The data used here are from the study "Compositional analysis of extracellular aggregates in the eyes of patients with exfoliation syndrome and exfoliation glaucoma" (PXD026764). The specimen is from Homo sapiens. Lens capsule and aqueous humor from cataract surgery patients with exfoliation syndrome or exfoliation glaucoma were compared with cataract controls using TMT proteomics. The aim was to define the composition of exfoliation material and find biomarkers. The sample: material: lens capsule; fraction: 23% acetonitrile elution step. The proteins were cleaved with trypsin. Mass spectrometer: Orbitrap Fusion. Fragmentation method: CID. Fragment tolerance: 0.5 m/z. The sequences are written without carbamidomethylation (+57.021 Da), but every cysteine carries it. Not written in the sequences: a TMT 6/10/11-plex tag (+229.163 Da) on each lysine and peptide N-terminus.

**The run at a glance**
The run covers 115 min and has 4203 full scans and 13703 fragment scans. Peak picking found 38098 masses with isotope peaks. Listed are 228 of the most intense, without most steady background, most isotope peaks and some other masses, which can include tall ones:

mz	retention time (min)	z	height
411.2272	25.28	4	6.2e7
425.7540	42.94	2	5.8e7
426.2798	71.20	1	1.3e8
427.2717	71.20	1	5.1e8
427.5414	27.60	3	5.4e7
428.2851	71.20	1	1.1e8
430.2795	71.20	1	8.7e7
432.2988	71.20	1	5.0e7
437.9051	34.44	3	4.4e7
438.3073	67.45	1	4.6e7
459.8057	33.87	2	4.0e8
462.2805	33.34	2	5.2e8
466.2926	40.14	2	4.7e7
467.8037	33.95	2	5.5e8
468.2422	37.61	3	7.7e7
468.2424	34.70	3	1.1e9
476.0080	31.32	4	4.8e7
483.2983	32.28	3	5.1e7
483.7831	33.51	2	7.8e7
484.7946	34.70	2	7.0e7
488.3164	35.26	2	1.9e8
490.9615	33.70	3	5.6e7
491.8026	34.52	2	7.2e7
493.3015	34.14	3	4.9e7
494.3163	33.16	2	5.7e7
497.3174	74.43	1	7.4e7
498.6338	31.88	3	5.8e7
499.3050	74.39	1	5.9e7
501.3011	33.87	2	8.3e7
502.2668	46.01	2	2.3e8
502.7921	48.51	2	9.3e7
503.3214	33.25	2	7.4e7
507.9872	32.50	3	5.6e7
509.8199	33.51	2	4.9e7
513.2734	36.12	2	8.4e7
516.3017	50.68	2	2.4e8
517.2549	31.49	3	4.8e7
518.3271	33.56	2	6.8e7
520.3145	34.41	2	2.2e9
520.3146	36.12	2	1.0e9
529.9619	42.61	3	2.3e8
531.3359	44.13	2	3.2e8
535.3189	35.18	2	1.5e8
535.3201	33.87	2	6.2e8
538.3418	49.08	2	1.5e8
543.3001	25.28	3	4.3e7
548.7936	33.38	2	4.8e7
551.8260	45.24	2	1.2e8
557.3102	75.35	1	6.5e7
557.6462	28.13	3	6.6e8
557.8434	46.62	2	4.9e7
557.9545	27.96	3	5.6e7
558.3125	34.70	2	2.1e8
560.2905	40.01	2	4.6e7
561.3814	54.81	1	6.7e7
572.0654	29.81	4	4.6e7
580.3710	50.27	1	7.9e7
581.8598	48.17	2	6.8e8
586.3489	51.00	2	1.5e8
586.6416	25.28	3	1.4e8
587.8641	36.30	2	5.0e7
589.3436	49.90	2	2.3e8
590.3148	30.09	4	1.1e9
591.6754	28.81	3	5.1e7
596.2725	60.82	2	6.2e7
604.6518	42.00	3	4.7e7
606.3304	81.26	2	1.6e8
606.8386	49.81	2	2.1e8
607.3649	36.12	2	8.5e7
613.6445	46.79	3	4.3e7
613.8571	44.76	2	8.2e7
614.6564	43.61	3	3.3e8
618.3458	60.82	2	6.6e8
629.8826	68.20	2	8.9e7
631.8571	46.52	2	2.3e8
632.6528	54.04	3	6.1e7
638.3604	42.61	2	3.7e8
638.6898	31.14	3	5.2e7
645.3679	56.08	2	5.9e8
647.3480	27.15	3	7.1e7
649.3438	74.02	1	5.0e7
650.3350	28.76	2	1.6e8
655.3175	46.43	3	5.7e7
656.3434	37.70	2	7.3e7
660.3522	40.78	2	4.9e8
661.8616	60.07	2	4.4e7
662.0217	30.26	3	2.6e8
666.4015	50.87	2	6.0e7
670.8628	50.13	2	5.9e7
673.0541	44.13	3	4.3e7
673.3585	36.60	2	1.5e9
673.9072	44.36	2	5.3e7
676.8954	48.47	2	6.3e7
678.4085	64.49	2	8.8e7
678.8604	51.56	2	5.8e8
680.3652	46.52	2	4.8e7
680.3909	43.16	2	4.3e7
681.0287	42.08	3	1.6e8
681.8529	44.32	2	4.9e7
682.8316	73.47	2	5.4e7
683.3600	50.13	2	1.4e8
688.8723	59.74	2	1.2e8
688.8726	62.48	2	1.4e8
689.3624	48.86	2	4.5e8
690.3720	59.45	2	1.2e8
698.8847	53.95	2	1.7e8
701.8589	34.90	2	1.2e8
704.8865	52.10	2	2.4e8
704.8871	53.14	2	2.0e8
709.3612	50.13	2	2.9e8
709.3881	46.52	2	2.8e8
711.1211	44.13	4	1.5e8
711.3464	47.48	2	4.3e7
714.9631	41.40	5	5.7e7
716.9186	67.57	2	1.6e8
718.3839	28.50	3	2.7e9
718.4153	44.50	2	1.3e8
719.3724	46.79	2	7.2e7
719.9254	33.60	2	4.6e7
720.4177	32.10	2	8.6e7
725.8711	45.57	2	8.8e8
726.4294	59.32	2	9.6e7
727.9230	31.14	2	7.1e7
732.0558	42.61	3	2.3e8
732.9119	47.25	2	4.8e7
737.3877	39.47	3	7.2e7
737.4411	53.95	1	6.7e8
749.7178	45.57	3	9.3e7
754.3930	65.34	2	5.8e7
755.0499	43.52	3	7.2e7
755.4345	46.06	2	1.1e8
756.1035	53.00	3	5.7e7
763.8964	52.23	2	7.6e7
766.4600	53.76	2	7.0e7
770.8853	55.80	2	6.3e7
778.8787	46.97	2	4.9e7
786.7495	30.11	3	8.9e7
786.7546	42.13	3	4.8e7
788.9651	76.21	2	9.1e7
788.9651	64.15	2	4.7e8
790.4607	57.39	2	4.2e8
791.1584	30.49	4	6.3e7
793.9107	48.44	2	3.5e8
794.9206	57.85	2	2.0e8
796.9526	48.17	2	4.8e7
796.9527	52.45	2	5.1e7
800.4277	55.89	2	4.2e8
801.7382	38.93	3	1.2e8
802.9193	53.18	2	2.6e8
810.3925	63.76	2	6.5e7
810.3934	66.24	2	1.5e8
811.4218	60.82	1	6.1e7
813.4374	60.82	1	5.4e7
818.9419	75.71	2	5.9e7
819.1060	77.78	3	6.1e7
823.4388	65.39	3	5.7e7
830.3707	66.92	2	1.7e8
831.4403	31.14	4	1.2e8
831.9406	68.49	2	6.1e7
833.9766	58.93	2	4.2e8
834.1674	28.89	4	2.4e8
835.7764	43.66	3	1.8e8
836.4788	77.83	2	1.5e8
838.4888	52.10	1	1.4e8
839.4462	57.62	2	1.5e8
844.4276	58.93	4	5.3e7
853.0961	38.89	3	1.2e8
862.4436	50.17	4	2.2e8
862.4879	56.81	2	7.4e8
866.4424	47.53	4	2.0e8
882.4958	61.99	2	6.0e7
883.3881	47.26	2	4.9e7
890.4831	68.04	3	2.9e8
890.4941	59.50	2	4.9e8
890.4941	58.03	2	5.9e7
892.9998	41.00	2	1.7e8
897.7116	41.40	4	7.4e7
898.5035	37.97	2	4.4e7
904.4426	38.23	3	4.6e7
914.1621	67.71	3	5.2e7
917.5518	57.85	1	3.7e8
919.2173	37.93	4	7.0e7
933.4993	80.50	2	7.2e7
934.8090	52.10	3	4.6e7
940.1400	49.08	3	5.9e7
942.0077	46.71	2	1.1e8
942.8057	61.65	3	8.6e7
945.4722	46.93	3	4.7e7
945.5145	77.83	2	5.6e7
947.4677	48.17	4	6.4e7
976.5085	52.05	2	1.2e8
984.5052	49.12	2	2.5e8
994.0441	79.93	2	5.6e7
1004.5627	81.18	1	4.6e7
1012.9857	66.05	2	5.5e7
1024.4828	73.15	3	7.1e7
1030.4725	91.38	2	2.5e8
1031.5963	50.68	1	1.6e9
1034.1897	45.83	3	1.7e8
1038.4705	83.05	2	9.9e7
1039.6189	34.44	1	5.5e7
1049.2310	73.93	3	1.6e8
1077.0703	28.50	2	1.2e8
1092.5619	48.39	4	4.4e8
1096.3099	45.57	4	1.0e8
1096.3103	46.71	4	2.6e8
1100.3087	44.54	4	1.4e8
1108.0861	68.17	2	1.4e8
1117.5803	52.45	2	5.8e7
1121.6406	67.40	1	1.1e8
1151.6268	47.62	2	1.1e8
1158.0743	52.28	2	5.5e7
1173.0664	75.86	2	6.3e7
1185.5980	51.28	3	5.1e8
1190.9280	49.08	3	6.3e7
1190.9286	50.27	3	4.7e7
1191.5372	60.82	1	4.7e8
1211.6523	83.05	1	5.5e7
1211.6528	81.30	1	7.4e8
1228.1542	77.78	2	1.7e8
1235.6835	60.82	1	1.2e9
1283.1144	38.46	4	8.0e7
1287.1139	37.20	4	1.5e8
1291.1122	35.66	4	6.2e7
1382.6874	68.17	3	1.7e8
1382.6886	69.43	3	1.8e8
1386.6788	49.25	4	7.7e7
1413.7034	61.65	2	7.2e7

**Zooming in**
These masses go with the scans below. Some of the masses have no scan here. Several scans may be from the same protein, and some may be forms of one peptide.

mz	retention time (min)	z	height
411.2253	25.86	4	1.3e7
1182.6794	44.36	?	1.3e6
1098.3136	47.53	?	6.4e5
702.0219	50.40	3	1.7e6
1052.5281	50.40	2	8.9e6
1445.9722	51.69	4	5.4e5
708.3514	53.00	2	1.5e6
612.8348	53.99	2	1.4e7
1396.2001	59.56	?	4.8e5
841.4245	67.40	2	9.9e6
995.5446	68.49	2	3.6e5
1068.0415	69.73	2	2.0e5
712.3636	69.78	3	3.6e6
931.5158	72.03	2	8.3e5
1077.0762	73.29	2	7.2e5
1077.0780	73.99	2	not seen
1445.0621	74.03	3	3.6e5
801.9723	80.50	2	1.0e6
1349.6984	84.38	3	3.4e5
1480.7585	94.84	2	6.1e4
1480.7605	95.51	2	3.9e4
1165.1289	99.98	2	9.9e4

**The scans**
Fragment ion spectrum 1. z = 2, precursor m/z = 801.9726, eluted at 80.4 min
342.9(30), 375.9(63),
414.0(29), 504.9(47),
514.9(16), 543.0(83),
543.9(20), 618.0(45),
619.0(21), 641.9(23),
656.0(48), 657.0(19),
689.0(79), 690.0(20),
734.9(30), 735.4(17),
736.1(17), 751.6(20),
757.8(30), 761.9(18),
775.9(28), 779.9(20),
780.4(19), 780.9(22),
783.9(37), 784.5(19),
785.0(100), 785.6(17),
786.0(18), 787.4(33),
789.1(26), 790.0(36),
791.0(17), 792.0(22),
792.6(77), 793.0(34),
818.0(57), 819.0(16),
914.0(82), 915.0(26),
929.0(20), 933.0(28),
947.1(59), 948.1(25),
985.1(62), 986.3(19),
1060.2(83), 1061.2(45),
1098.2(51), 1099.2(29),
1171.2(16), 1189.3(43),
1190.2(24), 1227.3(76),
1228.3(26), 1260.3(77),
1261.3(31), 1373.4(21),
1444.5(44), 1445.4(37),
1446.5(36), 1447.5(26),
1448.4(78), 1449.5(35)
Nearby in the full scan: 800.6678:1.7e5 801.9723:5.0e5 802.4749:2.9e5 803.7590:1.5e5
Peak annotations: 342.9 (b1), 375.9 (y1), 414.0 (b2), 504.9 (y2), 514.9 (a3), 543.0 (b3), 543.9 (b3 13C), 618.0 (y3), 619.0 (y3 13C), 656.0 (b4), 657.0 (b4 13C), 689.0 (y4), 690.0 (y4 13C), 785.0 (b5), 792.6 (prec-18^2), 914.0 (b6), 915.0 (b6 13C), 947.1 (y6), 948.1 (y6 13C), 985.1 (b7), 986.3 (b7 13C), 1060.2 (y7), 1061.2 (y7 13C), 1098.2 (b8), 1099.2 (b8 13C), 1171.2 (y8-18), 1189.3 (y8), 1190.2 (y8 13C), 1227.3 (b9), 1228.3 (b9 13C), 1260.3 (y9), 1261.3 (y9 13C)
Possible sequences:
- LAELEEALQ[Deamidated]K	near certain, 99%
From: Keratin, type II cytoskeletal 5 (KRT5, P13647) (or a close relative), a common contaminant

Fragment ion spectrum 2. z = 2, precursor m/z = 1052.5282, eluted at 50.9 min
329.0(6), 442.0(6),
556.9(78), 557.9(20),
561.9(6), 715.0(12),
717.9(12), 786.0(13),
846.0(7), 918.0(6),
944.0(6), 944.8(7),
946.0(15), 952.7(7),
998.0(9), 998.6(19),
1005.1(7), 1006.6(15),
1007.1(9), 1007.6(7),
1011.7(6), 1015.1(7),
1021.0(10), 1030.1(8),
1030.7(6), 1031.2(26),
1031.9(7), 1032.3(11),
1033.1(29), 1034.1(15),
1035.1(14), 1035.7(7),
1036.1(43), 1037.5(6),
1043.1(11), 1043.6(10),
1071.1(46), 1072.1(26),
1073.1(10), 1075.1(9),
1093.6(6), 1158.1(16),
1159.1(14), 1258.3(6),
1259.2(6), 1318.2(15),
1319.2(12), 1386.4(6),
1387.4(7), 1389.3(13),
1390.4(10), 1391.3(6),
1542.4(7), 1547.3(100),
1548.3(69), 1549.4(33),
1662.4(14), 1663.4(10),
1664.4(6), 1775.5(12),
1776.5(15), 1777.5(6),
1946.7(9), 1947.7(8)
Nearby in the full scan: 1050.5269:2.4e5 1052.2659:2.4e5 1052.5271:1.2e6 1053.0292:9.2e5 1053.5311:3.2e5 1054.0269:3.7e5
Peak annotations: 329.0 (b1), 442.0 (b2), 556.9 (b3), 557.9 (b3 13C), 561.9 (y5), 715.0 (b5), 717.9 (y7), 786.0 (b6), 846.0 (y8), 918.0 (a7), 946.0 (b7), 1005.1 (a8), 1015.1 (b8-18), 1033.1 (b8), 1034.1 (b8 13C), 1043.1 (prec-18^2), 1071.1 (y11), 1072.1 (y11 13C), 1158.1 (y12), 1159.1 (y12 13C), 1258.3 (b11), 1259.2 (b11 13C), 1318.2 (y13), 1319.2 (y13 13C), 1386.4 (b12), 1389.3 (y14), 1390.4 (y14 13C), 1542.4 (b14), 1547.3 (y16), 1548.3 (y16 13C), 1662.4 (y17), 1663.4 (y17 13C), 1775.5 (y18), 1776.5 (y18 13C)
Possible sequences:
- VLDGTACSPGAQGVCVAGR	near certain, 99%
From: ADAMTS-like protein 5 (ADAMTSL5, Q6ZMM2)

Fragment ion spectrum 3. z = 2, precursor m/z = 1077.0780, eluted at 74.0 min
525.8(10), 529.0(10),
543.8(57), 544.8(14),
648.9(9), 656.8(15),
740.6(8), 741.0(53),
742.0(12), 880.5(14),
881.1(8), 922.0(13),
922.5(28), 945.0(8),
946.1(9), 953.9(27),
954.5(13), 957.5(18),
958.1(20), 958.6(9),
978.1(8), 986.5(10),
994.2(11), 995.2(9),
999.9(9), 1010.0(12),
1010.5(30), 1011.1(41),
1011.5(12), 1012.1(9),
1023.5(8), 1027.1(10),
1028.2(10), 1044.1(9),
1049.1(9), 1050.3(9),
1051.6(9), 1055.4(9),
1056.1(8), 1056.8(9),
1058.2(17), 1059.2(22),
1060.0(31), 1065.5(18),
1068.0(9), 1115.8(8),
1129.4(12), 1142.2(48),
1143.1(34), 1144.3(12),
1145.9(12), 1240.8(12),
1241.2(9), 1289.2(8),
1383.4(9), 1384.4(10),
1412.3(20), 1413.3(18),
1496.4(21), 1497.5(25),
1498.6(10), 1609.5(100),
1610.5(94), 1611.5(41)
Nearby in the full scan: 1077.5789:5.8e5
Peak annotations: 525.8 (y5-18), 529.0 (b3), 543.8 (y5), 544.8 (y5 13C), 741.0 (b5), 742.0 (b5 13C), 881.1 (b7-18), 994.2 (y9-17), 1011.1 (y9), 1027.1 (b8), 1068.0 (prec-18^2), 1142.2 (b9), 1143.1 (b9 13C), 1383.4 (b11), 1412.3 (y13), 1413.3 (y13 13C), 1496.4 (b12), 1609.5 (b13), 1610.5 (b13 13C)
Possible sequences:
- LVSPDGTQDQLLLPHAGY	near certain, 99%
From: ADAMTS-like protein 5 (ADAMTSL5, Q6ZMM2)

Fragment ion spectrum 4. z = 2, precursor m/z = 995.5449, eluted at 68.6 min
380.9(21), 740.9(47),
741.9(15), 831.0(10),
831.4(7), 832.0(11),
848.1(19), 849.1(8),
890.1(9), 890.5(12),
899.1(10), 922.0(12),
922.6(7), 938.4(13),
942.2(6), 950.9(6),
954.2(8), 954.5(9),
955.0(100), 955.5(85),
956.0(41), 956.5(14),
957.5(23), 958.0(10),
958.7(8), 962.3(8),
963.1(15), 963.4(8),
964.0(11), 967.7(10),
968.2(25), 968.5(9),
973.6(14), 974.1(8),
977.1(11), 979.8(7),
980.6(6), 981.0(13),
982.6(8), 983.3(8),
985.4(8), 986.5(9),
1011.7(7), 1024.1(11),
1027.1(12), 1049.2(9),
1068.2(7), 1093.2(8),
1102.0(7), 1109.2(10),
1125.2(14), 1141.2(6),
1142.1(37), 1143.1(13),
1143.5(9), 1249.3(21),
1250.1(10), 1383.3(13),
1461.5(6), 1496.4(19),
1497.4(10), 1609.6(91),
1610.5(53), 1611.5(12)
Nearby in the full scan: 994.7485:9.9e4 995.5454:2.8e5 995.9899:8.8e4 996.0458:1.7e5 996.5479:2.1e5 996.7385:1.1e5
Compared with scan 3, this peptide measures about 163.07 Da lighter. Shared peaks include scan 3's b5, b8, b9, b11, b12 and b13. Shifted by that mass: scan 3's y5 to 380.9 (y4 here), y9 to 848.1 (y8 here), y13 to 1249.3 (y12 here).
Peak annotations: 380.9 (y4), 740.9 (b5), 741.9 (b5 13C), 831.0 (y8-17), 848.1 (y8), 849.1 (y8 13C), 899.1 (b7), 963.1 (y9), 1027.1 (b8), 1125.2 (b9-17), 1142.1 (b9), 1143.1 (b9 13C), 1249.3 (y12), 1250.1 (y12 13C), 1383.3 (b11), 1461.5 (y14), 1496.4 (b12), 1497.4 (b12 13C), 1609.6 (b13), 1610.5 (b13 13C)
Possible sequences:
- LVSPDGTQDQLLLPHAG	near certain, 99%
From: ADAMTS-like protein 5 (ADAMTSL5, Q6ZMM2)

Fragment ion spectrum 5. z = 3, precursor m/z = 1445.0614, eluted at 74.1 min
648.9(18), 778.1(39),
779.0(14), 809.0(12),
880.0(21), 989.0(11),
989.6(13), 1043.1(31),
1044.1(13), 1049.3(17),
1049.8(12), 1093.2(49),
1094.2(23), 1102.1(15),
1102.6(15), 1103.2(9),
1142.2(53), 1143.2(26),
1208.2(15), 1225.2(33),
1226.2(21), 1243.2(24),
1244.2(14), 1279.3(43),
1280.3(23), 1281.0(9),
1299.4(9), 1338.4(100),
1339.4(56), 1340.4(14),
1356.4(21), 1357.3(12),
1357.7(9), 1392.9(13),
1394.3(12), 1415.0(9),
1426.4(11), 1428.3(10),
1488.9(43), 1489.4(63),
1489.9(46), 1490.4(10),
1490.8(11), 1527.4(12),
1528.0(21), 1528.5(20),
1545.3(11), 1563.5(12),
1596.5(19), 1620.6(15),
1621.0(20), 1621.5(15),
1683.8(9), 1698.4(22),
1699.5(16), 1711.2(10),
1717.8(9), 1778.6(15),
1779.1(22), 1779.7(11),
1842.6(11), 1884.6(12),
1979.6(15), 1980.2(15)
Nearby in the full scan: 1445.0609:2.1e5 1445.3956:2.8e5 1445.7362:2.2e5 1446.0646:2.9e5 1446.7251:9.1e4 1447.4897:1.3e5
Peak annotations: 778.1 (y5), 779.0 (y5 13C), 809.0 (b5), 880.0 (b6), 1043.1 (b7), 1044.1 (b7 13C), 1093.2 (y8), 1094.2 (y8 13C), 1102.1 (y16^2), 1142.2 (b8), 1143.2 (b8 13C), 1208.2 (y9), 1225.2 (b9-18), 1226.2 (b9-18 13C), 1243.2 (b9), 1244.2 (b9 13C), 1279.3 (y10), 1280.3 (y10 13C), 1338.4 (b10-18), 1339.4 (b10-18 13C), 1356.4 (b10), 1357.3 (b10 13C), 1394.3 (y11), 1489.4 (y23^2), 1528.0 (b23^2), 1545.3 (y24^2), 1563.5 (b24^2), 1596.5 (y25^2), 1621.0 (b25^2), 1778.6 (b28^2), 1842.6 (a15), 1979.6 (b32^2)
Possible sequences:
- SVYTEAYVTIPVGCTCVPEPEKDADSIN[Deamidated]SSIDK	very likely, 85%
From: Interleukin-17D (IL17D, Q8TAD2)

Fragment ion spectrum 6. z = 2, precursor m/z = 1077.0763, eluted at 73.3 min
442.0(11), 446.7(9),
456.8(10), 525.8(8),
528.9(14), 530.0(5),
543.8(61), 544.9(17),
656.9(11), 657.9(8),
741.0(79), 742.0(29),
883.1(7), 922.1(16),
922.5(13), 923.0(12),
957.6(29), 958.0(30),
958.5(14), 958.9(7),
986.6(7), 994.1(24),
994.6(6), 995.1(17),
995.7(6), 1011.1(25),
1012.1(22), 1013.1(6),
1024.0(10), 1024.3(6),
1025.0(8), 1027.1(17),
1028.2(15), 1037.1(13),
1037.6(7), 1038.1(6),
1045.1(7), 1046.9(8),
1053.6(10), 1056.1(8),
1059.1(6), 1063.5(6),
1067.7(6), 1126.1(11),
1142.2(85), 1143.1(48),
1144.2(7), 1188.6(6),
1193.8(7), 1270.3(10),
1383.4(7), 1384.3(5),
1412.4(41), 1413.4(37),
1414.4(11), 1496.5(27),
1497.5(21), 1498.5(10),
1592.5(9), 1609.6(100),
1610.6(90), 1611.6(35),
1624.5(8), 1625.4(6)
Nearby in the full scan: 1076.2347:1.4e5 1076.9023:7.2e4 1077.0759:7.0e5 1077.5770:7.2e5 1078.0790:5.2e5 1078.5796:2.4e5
Same precursor as scan 3. Shared peaks include scan 3's b8, b9, b11, b12, b13, y5, y9 and y13.
Peak annotations: 442.0 (b2), 446.7 (y4), 525.8 (y5-18), 528.9 (b3), 530.0 (b3 13C), 543.8 (y5), 544.9 (y5 13C), 656.9 (y6), 741.0 (b5), 742.0 (b5 13C), 883.1 (y8), 994.1 (y9-17), 1011.1 (y9), 1027.1 (b8), 1067.7 (prec-18^2), 1142.2 (b9), 1143.1 (b9 13C), 1270.3 (b10), 1383.4 (b11), 1384.3 (b11 13C), 1412.4 (y13), 1413.4 (y13 13C), 1496.5 (b12), 1497.5 (b12 13C), 1592.5 (b13-17), 1609.6 (b13), 1610.6 (b13 13C), 1624.5 (y15), 1625.4 (y15 13C)
Possible sequences:
- LVSPDGTQDQLLLPHAGY	near certain, 99%
From: ADAMTS-like protein 5 (ADAMTSL5, Q6ZMM2)

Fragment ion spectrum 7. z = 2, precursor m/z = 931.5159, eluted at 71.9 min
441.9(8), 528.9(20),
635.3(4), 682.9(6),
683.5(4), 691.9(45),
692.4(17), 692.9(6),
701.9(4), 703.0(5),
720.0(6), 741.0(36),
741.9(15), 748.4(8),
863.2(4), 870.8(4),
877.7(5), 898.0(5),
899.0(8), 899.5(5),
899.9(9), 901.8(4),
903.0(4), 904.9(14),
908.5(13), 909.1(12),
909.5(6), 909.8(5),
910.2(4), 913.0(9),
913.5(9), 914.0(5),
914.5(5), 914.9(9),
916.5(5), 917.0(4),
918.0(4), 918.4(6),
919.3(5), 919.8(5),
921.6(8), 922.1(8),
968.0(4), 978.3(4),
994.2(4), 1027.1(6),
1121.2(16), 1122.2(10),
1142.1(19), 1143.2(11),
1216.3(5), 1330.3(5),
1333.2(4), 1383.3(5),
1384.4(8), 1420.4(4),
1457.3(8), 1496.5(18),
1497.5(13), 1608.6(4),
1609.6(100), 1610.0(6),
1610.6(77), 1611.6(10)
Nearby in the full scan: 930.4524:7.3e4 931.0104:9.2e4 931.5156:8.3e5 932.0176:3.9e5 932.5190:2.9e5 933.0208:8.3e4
Compared with scan 4, this peptide measures about 128.06 Da lighter. Recurring here: that scan's b5, b7, b9, b11, b12 and b13. Shifted by that mass: that scan's y8 to 720.0 (y6 here), y12 to 1121.2 (y10 here), y14 to 1333.2 (y12 here).
Peak annotations: 441.9 (b2), 528.9 (b3), 703.0 (y6-17), 720.0 (y6), 741.0 (b5), 741.9 (b5 13C), 899.0 (b7), 922.1 (prec-18^2), 1121.2 (y10), 1122.2 (y10 13C), 1142.1 (b9), 1143.2 (b9 13C), 1333.2 (y12), 1383.3 (b11), 1420.4 (y13), 1496.5 (b12), 1497.5 (b12 13C), 1609.6 (b13)
Possible sequences:
- LVSPDGTQDQLLLPH	near certain, 98%
From: ADAMTS-like protein 5 (ADAMTSL5, Q6ZMM2)

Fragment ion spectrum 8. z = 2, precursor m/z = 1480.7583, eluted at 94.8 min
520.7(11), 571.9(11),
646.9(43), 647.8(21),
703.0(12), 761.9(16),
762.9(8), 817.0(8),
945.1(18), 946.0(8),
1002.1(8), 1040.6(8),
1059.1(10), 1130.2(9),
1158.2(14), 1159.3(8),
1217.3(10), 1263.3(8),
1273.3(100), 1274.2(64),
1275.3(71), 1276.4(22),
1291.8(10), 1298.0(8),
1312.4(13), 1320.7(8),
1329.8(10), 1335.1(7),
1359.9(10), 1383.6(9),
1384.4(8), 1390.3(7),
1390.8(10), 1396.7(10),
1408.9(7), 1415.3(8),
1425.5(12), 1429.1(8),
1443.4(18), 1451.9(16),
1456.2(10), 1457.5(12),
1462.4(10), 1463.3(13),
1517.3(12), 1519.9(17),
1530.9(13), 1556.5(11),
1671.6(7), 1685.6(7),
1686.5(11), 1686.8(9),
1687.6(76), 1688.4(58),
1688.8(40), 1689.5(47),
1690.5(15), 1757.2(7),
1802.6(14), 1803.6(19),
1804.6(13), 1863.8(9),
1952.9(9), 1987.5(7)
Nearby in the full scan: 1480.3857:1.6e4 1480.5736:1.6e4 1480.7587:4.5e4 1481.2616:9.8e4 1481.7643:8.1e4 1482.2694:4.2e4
Peak annotations: 571.9 (b4 or y6-18), 646.9 (y7), 647.8 (y7 13C), 703.0 (b5), 761.9 (y8), 762.9 (y8 13C), 945.1 (b7), 946.0 (b7 13C), 1002.1 (b8), 1059.1 (b9), 1158.2 (b10), 1159.3 (b10 13C), 1273.3 (b11), 1274.2 (b11 13C), 1275.3 (y13), 1276.4 (y13 13C), 1312.4 (b12-18), 1415.3 (a13), 1425.5 (b13-18), 1443.4 (b13), 1517.3 (y15), 1556.5 (b14), 1685.6 (b15), 1687.6 (y17), 1688.4 (y17 13C), 1802.6 (y18), 1803.6 (y18 13C)
Possible sequences:
- LSAAMLEGGVDGLLEGLETLN[Deamidated]GTEGGAR	likely, 75%
From: EMILIN-3 (EMILIN3, Q9NT22), if the peptide is right

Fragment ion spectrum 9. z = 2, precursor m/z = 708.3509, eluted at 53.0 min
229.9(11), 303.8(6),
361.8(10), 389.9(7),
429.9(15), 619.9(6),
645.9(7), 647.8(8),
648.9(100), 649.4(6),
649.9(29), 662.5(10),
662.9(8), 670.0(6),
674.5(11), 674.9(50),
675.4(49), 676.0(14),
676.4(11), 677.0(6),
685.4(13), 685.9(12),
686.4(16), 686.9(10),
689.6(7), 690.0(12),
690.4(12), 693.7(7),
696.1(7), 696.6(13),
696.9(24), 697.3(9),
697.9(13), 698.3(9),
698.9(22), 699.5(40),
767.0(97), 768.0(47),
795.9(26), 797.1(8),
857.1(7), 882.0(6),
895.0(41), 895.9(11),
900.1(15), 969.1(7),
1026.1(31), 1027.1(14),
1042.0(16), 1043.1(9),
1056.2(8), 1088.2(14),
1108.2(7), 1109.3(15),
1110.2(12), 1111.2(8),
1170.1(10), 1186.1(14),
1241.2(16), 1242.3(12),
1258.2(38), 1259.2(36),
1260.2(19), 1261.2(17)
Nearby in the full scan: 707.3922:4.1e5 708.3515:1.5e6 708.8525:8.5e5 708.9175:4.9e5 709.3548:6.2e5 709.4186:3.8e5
Peak annotations: 361.8 (a1), 389.9 (b1), 619.9 (y5), 648.9 (b4), 698.9 (prec-18^2), 767.0 (y6), 768.0 (y6 13C), 795.9 (b5), 797.1 (b5 13C), 882.0 (y7), 895.0 (b6), 895.9 (b6 13C), 969.1 (y8), 1026.1 (y9), 1027.1 (y9 13C), 1042.0 (b7), 1043.1 (b7 13C), 1170.1 (b8), 1241.2 (b9), 1242.3 (b9 13C)
Possible sequences:
- CGSDFVFQAR	near certain, 99%
From: ADAMTS-like protein 5 (ADAMTSL5, Q6ZMM2)

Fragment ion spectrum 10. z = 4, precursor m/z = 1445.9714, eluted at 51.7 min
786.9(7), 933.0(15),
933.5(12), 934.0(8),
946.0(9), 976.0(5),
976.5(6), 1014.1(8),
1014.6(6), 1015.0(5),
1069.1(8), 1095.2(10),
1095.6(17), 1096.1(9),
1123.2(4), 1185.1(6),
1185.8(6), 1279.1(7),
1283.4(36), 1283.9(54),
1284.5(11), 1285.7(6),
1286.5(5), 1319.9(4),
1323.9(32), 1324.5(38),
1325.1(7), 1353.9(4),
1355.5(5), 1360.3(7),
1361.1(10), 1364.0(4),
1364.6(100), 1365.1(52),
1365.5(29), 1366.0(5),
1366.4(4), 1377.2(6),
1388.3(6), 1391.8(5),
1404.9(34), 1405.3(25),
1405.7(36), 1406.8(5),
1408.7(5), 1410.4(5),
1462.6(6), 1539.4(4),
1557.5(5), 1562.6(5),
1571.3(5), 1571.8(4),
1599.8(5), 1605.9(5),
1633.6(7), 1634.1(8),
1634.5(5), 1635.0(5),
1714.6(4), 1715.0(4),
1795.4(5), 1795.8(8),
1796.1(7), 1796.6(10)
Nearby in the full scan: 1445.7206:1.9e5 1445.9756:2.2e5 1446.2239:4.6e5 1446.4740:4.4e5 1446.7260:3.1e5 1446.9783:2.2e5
Peak annotations: none
Possible sequences: no peptide assigned

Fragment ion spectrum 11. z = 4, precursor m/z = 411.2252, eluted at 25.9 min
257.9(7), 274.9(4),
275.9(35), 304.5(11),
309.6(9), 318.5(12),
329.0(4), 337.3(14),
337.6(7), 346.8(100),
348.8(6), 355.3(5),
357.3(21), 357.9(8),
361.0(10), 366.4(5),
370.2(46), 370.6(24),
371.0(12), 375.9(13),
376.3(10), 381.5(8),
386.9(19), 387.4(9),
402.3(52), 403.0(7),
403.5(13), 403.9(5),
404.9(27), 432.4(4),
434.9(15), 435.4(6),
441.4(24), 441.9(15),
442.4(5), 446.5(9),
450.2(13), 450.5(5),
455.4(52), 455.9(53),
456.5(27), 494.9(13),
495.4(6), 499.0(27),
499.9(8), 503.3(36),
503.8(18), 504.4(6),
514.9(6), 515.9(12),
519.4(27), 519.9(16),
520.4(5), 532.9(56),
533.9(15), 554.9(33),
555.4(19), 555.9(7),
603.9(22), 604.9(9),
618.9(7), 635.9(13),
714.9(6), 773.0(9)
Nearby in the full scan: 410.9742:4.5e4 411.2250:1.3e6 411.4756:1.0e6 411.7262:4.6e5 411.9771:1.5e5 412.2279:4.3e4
Peak annotations: 275.9 (y2), 318.5 (b4^2), 329.0 (b1), 346.8 (b7^3), 366.4 (y6^2), 370.2 (b8^3), 386.9 (y3-18 or b5^2), 404.9 (y3), 434.9 (y7^2), 441.9 (b2), 455.4 (b6^2), 499.0 (b3), 499.9 (b3 13C), 503.3 (y8^2), 514.9 (y4-18), 519.4 (b7^2), 532.9 (y4), 533.9 (y4 13C), 554.9 (b8^2), 603.9 (y5), 604.9 (y5 13C), 635.9 (b4), 773.0 (b5)
Possible sequences:
- VLGHHHQAQETR	near certain, 99%
From: ADAMTS-like protein 5 (ADAMTSL5, Q6ZMM2)

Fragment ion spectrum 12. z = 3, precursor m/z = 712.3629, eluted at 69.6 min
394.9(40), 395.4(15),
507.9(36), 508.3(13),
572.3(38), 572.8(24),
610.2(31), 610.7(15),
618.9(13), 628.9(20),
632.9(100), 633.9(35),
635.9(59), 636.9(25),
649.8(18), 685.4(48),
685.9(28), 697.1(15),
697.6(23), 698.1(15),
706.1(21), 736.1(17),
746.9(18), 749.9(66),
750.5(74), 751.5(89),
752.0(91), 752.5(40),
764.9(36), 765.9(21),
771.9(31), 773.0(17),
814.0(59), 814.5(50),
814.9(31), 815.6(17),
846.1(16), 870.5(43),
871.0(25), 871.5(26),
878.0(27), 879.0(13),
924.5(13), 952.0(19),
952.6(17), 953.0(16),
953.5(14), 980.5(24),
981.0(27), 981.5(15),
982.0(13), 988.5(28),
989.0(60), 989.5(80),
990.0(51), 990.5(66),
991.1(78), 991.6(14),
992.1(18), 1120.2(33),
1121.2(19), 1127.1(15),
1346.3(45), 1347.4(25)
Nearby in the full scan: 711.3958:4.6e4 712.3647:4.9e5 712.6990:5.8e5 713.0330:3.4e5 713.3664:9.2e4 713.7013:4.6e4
Peak annotations: 394.9 (y3), 507.9 (y4), 572.3 (b8^2), 618.9 (y5-17), 628.9 (b9^2), 632.9 (b4), 633.9 (b4 13C), 635.9 (y5), 636.9 (y5 13C), 685.4 (b10^2), 706.1 (prec-18^3), 750.5 (b11^2), 752.0 (y12^2), 764.9 (y6), 765.9 (y6 13C), 814.0 (b12^2), 870.5 (b13^2), 878.0 (y7), 879.0 (y7 13C), 924.5 (y15^2), 952.0 (b14^2), 981.0 (b15^2), 1120.2 (y9), 1121.2 (y9 13C), 1346.3 (y11), 1347.4 (y11 13C)
Possible sequences:
- GCADRPEELLEQLYGR	near certain, 99%
From: Interleukin-17D (IL17D, Q8TAD2)

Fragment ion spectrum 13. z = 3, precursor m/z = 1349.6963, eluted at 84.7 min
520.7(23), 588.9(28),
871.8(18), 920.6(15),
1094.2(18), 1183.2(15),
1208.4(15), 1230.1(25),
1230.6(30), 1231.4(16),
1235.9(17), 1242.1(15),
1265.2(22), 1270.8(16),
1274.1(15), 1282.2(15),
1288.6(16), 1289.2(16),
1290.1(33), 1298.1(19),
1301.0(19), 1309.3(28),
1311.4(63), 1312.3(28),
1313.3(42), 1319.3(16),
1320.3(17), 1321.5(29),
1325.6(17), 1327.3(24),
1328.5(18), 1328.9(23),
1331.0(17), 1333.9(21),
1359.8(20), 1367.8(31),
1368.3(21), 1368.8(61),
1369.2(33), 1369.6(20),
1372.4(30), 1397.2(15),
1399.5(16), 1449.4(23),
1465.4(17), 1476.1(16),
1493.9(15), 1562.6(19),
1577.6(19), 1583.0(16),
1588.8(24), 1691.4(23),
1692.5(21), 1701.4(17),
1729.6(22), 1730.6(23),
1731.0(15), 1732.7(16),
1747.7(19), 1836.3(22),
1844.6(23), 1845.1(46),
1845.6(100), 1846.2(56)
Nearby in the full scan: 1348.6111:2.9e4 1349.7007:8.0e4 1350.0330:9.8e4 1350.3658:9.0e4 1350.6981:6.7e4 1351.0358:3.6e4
Peak annotations: none
Possible sequences: unidentified

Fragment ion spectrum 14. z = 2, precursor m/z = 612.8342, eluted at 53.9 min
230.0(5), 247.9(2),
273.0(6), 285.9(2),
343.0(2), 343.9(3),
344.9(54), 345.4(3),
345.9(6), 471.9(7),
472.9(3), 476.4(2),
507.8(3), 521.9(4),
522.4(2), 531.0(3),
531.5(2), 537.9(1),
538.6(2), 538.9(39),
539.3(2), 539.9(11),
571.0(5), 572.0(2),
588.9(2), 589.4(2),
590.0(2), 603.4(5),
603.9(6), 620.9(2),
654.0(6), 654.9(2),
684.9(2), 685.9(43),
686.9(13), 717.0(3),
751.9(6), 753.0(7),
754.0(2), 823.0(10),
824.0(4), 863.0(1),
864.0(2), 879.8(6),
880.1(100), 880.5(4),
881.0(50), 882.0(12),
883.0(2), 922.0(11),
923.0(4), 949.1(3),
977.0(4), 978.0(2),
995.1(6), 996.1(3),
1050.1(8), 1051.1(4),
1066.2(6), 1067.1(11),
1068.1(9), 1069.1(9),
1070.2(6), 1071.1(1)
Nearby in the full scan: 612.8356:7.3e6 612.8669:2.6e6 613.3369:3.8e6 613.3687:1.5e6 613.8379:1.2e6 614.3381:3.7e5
Peak annotations: 344.9 (b1), 507.8 (b2), 620.9 (b3), 717.0 (y6), 751.9 (b4), 823.0 (b5), 824.0 (b5 13C), 880.1 (y7), 922.0 (b6), 923.0 (b6 13C), 1050.1 (b7), 1051.1 (b7 13C)
Possible sequences:
- DYLMAVQR	very likely, 90%
From: ADAMTS-like protein 5 (ADAMTSL5, Q6ZMM2)

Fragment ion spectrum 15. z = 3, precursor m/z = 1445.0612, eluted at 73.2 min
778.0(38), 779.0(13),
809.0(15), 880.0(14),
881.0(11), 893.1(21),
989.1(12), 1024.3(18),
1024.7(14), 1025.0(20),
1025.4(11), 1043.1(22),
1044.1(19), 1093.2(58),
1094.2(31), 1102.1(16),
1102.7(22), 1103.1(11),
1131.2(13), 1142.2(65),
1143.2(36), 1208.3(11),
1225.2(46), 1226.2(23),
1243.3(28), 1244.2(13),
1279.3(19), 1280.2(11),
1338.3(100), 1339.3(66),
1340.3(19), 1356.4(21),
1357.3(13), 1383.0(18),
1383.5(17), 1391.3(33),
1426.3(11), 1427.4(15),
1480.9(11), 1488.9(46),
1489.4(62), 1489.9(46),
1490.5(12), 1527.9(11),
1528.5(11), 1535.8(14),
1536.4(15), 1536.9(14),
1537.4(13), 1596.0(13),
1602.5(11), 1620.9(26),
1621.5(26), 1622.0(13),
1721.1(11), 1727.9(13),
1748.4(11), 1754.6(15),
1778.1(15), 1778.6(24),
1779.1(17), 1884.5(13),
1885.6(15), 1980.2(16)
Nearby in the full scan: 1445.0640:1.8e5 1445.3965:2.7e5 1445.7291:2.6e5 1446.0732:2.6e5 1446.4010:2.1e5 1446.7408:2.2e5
The same precursor as scan 5. Shared peaks include that scan's b23^2, b25^2, b28^2, y5, y8, y9, y10 and y23^2.
Peak annotations: 778.0 (y5), 779.0 (y5 13C), 809.0 (b5), 880.0 (b6), 893.1 (y6), 989.1 (y14^2 or y7-17), 1043.1 (b7), 1093.2 (y8), 1094.2 (y8 13C), 1102.7 (y16^2), 1142.2 (b8), 1143.2 (b8 13C), 1208.3 (y9), 1225.2 (b9-18), 1226.2 (b9-18 13C), 1243.3 (b9), 1244.2 (b9 13C), 1279.3 (y10), 1280.2 (y10 13C), 1338.3 (b10-18), 1339.3 (b10-18 13C), 1356.4 (b10), 1357.3 (b10 13C), 1391.3 (y21^2), 1489.4 (y23^2), 1527.9 (b23^2), 1596.0 (y25^2), 1620.9 (b25^2), 1721.1 (b27^2), 1778.6 (b28^2)
Possible sequences:
- SVYTEAYVTIPVGCTCVPEPEKDADSIN[Deamidated]SSIDK	very likely, 85%
From: Interleukin-17D (IL17D, Q8TAD2)

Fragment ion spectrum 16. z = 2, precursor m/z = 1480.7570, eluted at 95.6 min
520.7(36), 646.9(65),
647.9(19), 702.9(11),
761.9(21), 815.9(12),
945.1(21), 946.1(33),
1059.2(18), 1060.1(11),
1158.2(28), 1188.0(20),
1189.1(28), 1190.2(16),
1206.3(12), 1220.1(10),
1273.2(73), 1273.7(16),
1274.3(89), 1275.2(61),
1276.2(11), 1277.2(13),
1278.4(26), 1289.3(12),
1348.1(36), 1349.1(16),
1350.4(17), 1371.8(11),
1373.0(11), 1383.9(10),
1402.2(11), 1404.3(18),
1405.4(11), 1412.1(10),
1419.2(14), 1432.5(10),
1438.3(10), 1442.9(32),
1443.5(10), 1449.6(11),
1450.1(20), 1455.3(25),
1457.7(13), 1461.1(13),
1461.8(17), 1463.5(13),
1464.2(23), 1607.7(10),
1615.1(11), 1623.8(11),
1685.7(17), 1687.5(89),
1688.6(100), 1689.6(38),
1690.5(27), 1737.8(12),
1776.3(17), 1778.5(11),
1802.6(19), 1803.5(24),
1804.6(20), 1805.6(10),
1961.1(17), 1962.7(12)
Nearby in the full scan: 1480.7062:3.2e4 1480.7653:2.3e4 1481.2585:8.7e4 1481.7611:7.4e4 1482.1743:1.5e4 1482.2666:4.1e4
Peak annotations: 646.9 (y7), 647.9 (y7 13C), 702.9 (b5), 761.9 (y8), 945.1 (b7), 1059.2 (b9), 1060.1 (b9 13C), 1158.2 (b10), 1273.2 (b11), 1404.3 (y14), 1405.4 (y14 13C), 1443.5 (b13), 1685.7 (b15), 1687.5 (y17), 1688.6 (y17 13C), 1802.6 (y18), 1803.5 (y18 13C)
Possible sequences:
- LSAAMLEGGVDGLLEGLETLN[Deamidated]GTEGGAR	toss-up, 60%
From: EMILIN-3 (EMILIN3, Q9NT22), if the peptide is right

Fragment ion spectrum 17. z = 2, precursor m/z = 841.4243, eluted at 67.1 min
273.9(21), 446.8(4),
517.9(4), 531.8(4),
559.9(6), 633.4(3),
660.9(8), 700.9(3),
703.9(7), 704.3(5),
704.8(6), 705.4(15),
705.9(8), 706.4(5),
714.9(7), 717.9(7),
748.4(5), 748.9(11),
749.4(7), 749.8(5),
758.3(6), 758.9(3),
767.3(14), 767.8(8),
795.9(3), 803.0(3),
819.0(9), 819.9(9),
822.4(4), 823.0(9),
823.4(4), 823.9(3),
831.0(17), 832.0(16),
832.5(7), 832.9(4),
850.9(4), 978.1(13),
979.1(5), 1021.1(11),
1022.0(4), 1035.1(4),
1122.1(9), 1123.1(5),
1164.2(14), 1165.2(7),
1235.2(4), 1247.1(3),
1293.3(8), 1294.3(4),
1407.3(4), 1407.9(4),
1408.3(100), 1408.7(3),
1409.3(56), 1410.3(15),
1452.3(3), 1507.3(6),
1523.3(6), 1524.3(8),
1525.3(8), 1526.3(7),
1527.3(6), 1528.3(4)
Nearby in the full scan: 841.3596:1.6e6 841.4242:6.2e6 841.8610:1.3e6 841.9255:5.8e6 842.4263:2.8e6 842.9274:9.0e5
Peak annotations: 273.9 (y2), 446.8 (b2), 517.9 (y4), 531.8 (a3), 559.9 (b3), 660.9 (b4), 703.9 (y6), 717.9 (b5), 831.0 (b6), 850.9 (y7), 978.1 (b7), 979.1 (b7 13C), 1021.1 (y9), 1022.0 (y9 13C), 1035.1 (b8), 1122.1 (y10), 1123.1 (y10 13C), 1164.2 (b9), 1165.2 (b9 13C), 1235.2 (y11), 1293.3 (b10), 1294.3 (b10 13C), 1408.3 (b11), 1507.3 (b12)
Possible sequences:
- GCLTGLFGEEDVR	near certain, 99%
From: Interleukin-17D (IL17D, Q8TAD2)

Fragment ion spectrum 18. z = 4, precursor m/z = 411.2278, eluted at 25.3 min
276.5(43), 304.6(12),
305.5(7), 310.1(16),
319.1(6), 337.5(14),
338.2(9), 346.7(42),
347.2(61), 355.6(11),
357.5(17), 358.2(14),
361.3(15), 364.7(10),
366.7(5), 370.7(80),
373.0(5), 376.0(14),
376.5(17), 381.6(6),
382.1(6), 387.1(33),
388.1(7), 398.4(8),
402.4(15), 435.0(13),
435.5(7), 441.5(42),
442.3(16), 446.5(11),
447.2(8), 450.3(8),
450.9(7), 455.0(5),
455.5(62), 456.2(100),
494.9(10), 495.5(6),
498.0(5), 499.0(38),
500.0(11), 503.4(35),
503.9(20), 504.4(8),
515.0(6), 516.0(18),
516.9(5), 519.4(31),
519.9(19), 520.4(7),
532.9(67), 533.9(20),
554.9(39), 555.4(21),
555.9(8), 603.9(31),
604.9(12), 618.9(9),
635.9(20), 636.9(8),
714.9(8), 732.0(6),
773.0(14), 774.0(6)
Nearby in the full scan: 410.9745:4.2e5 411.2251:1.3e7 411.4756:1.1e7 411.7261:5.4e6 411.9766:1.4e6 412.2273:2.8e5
Same precursor as scan 11. The peaks in common include that scan's b7^2, b7^3, b8^2, b8^3, y4, y5, y7^2 and y8^2.
Peak annotations: 346.7 (b7^3), 370.7 (b8^3), 387.1 (b5^2), 435.0 (y7^2), 446.5 (b6-18^2), 455.5 (b6^2), 499.0 (b3), 500.0 (b3 13C), 503.4 (y8^2), 515.0 (y4-18), 516.0 (y4-17), 516.9 (y4-17 13C), 519.4 (b7^2), 532.9 (y4), 533.9 (y4 13C), 554.9 (b8^2), 603.9 (y5), 604.9 (y5 13C), 635.9 (b4), 636.9 (b4 13C), 732.0 (y6), 773.0 (b5), 774.0 (b5 13C)
Possible sequences:
- VLGHHHQAQETR	very likely, 85%
From: ADAMTS-like protein 5 (ADAMTSL5, Q6ZMM2)

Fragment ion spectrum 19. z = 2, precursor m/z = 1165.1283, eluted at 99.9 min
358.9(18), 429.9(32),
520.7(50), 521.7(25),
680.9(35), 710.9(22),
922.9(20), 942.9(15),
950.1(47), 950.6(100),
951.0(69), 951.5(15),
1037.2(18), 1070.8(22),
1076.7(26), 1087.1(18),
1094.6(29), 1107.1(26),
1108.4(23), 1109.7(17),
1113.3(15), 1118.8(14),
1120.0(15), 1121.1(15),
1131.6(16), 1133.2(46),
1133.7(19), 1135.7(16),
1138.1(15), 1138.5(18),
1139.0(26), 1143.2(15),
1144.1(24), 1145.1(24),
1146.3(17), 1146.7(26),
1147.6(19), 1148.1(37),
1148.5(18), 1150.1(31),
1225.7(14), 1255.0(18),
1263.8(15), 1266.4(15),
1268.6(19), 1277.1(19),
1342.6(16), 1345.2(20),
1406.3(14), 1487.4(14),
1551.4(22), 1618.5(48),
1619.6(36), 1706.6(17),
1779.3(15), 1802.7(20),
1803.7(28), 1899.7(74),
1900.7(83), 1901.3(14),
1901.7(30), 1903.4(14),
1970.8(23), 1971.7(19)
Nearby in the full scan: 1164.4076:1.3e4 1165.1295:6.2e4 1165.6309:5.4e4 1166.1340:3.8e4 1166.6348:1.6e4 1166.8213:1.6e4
Peak annotations: none
Possible sequences: no reliable match

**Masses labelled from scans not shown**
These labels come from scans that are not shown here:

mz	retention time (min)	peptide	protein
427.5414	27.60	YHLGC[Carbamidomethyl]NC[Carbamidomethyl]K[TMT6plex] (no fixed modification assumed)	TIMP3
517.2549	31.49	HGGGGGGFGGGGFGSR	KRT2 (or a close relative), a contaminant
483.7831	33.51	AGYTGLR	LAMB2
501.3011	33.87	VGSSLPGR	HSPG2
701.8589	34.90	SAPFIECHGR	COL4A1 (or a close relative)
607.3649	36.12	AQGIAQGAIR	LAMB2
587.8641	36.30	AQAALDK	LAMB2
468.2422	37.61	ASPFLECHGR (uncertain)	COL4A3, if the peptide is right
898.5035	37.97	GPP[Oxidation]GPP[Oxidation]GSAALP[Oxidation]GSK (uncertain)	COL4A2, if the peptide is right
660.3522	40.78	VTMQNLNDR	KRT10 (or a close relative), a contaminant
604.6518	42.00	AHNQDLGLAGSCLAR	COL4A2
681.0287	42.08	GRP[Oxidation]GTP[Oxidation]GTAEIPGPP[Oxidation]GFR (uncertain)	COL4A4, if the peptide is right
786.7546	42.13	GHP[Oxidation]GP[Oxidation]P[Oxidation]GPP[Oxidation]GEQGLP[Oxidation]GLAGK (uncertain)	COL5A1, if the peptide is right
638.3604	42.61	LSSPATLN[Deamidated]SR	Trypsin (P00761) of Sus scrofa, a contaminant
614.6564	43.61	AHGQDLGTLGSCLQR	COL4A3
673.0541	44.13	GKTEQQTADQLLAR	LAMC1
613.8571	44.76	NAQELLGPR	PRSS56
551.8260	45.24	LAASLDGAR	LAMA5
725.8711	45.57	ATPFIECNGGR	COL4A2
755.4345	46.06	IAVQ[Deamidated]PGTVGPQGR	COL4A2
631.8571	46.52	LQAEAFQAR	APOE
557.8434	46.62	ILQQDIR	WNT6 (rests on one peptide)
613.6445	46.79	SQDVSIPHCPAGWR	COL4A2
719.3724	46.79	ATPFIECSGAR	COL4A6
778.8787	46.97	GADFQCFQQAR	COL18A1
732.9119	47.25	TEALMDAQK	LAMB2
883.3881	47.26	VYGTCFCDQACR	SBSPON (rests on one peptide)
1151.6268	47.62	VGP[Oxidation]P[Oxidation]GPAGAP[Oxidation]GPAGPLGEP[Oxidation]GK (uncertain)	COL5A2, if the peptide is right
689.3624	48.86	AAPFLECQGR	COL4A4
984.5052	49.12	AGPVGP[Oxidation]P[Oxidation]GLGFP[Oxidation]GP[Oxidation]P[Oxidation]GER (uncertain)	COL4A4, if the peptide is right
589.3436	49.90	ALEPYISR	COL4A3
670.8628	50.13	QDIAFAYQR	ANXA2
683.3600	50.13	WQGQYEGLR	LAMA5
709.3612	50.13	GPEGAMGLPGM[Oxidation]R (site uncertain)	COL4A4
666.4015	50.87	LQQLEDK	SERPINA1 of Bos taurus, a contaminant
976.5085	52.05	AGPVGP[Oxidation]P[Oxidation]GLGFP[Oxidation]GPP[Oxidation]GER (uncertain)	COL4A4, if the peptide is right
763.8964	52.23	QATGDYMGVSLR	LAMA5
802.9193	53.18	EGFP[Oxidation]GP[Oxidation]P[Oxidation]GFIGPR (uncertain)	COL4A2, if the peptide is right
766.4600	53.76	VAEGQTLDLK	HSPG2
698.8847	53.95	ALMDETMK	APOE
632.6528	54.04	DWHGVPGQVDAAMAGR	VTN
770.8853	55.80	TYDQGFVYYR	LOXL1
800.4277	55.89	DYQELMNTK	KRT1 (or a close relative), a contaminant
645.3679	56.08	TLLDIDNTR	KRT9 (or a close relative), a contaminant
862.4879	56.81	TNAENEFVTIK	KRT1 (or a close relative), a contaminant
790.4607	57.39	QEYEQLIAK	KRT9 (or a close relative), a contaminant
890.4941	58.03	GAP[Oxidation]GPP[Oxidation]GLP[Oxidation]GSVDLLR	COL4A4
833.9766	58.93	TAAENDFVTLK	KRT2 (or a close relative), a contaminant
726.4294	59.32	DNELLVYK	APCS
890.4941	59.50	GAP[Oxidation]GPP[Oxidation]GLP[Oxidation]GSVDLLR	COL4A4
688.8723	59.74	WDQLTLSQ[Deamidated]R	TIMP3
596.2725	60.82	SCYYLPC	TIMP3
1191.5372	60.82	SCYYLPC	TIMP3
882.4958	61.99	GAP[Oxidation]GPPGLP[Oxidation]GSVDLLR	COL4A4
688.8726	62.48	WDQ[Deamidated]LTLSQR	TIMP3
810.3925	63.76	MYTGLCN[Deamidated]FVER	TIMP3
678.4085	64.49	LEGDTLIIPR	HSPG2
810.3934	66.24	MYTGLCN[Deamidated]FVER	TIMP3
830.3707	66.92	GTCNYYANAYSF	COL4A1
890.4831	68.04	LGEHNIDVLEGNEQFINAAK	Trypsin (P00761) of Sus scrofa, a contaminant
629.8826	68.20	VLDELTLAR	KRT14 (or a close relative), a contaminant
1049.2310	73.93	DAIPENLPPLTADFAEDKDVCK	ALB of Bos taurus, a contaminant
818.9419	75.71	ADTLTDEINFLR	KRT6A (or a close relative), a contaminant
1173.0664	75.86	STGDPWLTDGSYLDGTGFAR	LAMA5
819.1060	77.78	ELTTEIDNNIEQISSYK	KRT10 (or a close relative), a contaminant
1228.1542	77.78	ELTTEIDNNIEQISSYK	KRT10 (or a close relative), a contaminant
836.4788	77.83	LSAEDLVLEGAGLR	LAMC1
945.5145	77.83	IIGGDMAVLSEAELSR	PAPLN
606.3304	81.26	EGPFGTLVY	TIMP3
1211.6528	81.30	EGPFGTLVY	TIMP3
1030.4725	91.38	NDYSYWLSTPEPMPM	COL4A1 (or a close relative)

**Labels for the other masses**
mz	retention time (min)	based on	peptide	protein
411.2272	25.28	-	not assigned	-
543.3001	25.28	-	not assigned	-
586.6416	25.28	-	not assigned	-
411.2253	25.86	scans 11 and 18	VLGHHHQAQETR	ADAMTSL5
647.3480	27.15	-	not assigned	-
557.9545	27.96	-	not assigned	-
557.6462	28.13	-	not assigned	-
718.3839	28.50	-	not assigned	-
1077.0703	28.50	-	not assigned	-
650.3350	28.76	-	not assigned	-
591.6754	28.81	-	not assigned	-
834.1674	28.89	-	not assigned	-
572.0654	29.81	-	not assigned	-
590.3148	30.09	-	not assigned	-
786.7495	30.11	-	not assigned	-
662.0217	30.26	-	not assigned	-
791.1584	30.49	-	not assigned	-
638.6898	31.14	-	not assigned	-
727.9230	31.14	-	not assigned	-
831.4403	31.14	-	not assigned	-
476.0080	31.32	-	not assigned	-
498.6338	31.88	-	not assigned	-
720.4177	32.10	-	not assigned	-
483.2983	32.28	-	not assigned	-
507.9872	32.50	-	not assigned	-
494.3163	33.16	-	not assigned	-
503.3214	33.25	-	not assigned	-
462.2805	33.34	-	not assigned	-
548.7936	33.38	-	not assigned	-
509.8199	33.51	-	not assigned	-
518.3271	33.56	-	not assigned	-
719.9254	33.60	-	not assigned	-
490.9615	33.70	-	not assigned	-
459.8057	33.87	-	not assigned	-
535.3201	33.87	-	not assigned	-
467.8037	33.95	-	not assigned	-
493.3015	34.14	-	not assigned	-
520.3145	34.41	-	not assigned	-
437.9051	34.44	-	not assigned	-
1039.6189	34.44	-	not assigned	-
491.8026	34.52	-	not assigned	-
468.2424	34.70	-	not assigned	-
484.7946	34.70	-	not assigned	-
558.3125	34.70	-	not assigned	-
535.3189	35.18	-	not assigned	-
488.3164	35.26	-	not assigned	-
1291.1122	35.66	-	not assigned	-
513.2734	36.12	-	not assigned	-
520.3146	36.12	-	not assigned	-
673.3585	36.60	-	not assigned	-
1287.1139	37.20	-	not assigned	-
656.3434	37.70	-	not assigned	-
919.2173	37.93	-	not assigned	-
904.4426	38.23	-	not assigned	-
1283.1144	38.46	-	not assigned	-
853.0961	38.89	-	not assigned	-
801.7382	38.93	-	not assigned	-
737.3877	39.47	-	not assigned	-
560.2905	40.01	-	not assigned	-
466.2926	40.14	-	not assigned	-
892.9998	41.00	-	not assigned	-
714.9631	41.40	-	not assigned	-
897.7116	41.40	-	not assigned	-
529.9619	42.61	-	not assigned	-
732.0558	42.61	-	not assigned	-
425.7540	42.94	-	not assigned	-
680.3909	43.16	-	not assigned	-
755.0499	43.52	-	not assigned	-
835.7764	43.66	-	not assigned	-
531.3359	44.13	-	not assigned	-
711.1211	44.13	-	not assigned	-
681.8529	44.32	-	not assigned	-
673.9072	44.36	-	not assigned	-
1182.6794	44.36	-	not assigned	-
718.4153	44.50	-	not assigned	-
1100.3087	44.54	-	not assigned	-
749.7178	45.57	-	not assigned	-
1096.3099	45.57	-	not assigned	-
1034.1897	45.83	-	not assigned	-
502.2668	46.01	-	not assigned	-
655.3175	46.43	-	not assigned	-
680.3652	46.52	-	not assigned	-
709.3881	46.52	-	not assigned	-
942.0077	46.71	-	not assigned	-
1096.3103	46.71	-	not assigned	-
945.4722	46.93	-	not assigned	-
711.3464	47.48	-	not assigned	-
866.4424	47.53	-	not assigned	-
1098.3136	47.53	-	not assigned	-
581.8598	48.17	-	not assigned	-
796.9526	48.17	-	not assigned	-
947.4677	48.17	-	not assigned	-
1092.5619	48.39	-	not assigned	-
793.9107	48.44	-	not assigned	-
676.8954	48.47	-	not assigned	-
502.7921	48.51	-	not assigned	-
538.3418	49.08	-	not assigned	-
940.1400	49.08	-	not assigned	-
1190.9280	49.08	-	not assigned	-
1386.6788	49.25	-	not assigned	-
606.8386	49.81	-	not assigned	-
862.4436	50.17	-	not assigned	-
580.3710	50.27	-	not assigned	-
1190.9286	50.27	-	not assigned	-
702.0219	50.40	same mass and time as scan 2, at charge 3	VLDGTACSPGAQGVCVAGR	ADAMTSL5
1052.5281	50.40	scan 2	VLDGTACSPGAQGVCVAGR	ADAMTSL5
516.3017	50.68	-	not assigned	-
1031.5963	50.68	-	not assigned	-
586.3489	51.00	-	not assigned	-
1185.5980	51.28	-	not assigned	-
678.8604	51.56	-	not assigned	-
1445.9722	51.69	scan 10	not assigned	-
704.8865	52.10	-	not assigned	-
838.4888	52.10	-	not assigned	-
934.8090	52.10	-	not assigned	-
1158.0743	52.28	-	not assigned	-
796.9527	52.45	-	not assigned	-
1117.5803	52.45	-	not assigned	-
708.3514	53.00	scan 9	CGSDFVFQAR	ADAMTSL5
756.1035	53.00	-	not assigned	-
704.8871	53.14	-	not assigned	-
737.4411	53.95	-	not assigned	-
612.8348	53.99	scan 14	DYLMAVQR	ADAMTSL5
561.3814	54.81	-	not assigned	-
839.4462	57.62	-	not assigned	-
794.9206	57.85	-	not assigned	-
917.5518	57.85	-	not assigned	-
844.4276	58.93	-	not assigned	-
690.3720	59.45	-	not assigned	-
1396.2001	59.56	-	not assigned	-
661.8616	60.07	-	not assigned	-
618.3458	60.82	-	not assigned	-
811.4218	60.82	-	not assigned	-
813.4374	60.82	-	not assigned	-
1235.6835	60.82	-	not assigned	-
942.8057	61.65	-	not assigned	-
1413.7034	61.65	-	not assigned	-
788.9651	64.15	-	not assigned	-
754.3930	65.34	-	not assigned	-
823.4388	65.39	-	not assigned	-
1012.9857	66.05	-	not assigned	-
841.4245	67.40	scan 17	GCLTGLFGEEDVR	IL17D
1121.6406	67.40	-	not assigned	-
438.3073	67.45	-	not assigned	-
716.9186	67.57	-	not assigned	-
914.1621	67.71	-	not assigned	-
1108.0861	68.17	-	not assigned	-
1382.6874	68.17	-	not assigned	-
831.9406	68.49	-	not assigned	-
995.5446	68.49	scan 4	LVSPDGTQDQLLLPHAG	ADAMTSL5
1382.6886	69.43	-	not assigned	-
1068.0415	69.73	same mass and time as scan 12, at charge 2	GCADRPEELLEQLYGR	IL17D
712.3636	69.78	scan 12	GCADRPEELLEQLYGR	IL17D
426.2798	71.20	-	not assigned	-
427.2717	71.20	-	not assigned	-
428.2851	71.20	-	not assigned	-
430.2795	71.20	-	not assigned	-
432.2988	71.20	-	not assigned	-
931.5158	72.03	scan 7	LVSPDGTQDQLLLPH	ADAMTSL5
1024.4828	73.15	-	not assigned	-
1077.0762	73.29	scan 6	LVSPDGTQDQLLLPHAGY	ADAMTSL5
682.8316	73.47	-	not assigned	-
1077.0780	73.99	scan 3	LVSPDGTQDQLLLPHAGY	ADAMTSL5
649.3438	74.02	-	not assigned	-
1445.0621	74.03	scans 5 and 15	SVYTEAYVTIPVGCTCVPEPEKDADSIN[Deamidated]SSIDK	IL17D
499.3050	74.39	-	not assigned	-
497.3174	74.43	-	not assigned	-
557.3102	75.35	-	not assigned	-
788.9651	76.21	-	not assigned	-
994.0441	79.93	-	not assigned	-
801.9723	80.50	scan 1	LAELEEALQ[Deamidated]K	KRT5 (or a close relative), a contaminant
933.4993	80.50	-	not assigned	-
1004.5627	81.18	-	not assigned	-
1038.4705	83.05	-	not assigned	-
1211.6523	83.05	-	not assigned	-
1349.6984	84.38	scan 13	not assigned	-
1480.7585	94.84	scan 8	LSAAMLEGGVDGLLEGLETLN[Deamidated]GTEGGAR (uncertain)	EMILIN3, if the peptide is right
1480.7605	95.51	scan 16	LSAAMLEGGVDGLLEGLETLN[Deamidated]GTEGGAR (uncertain)	EMILIN3, if the peptide is right
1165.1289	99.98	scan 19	not assigned	-

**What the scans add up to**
- Scans 2, 3, 4, 6, 7, 9, 11, 14 and 18: 7 peptides of ADAMTS-like protein 5 (ADAMTSL5, Q6ZMM2). These scans cover residues 153-171, 377-398 and 435-460 of its 481 residues.
- Scans 5, 12, 15 and 17: 3 peptides of Interleukin-17D (IL17D, Q8TAD2). These scans cover residues 30-45, 118-130 and 154-186 of its 202 residues.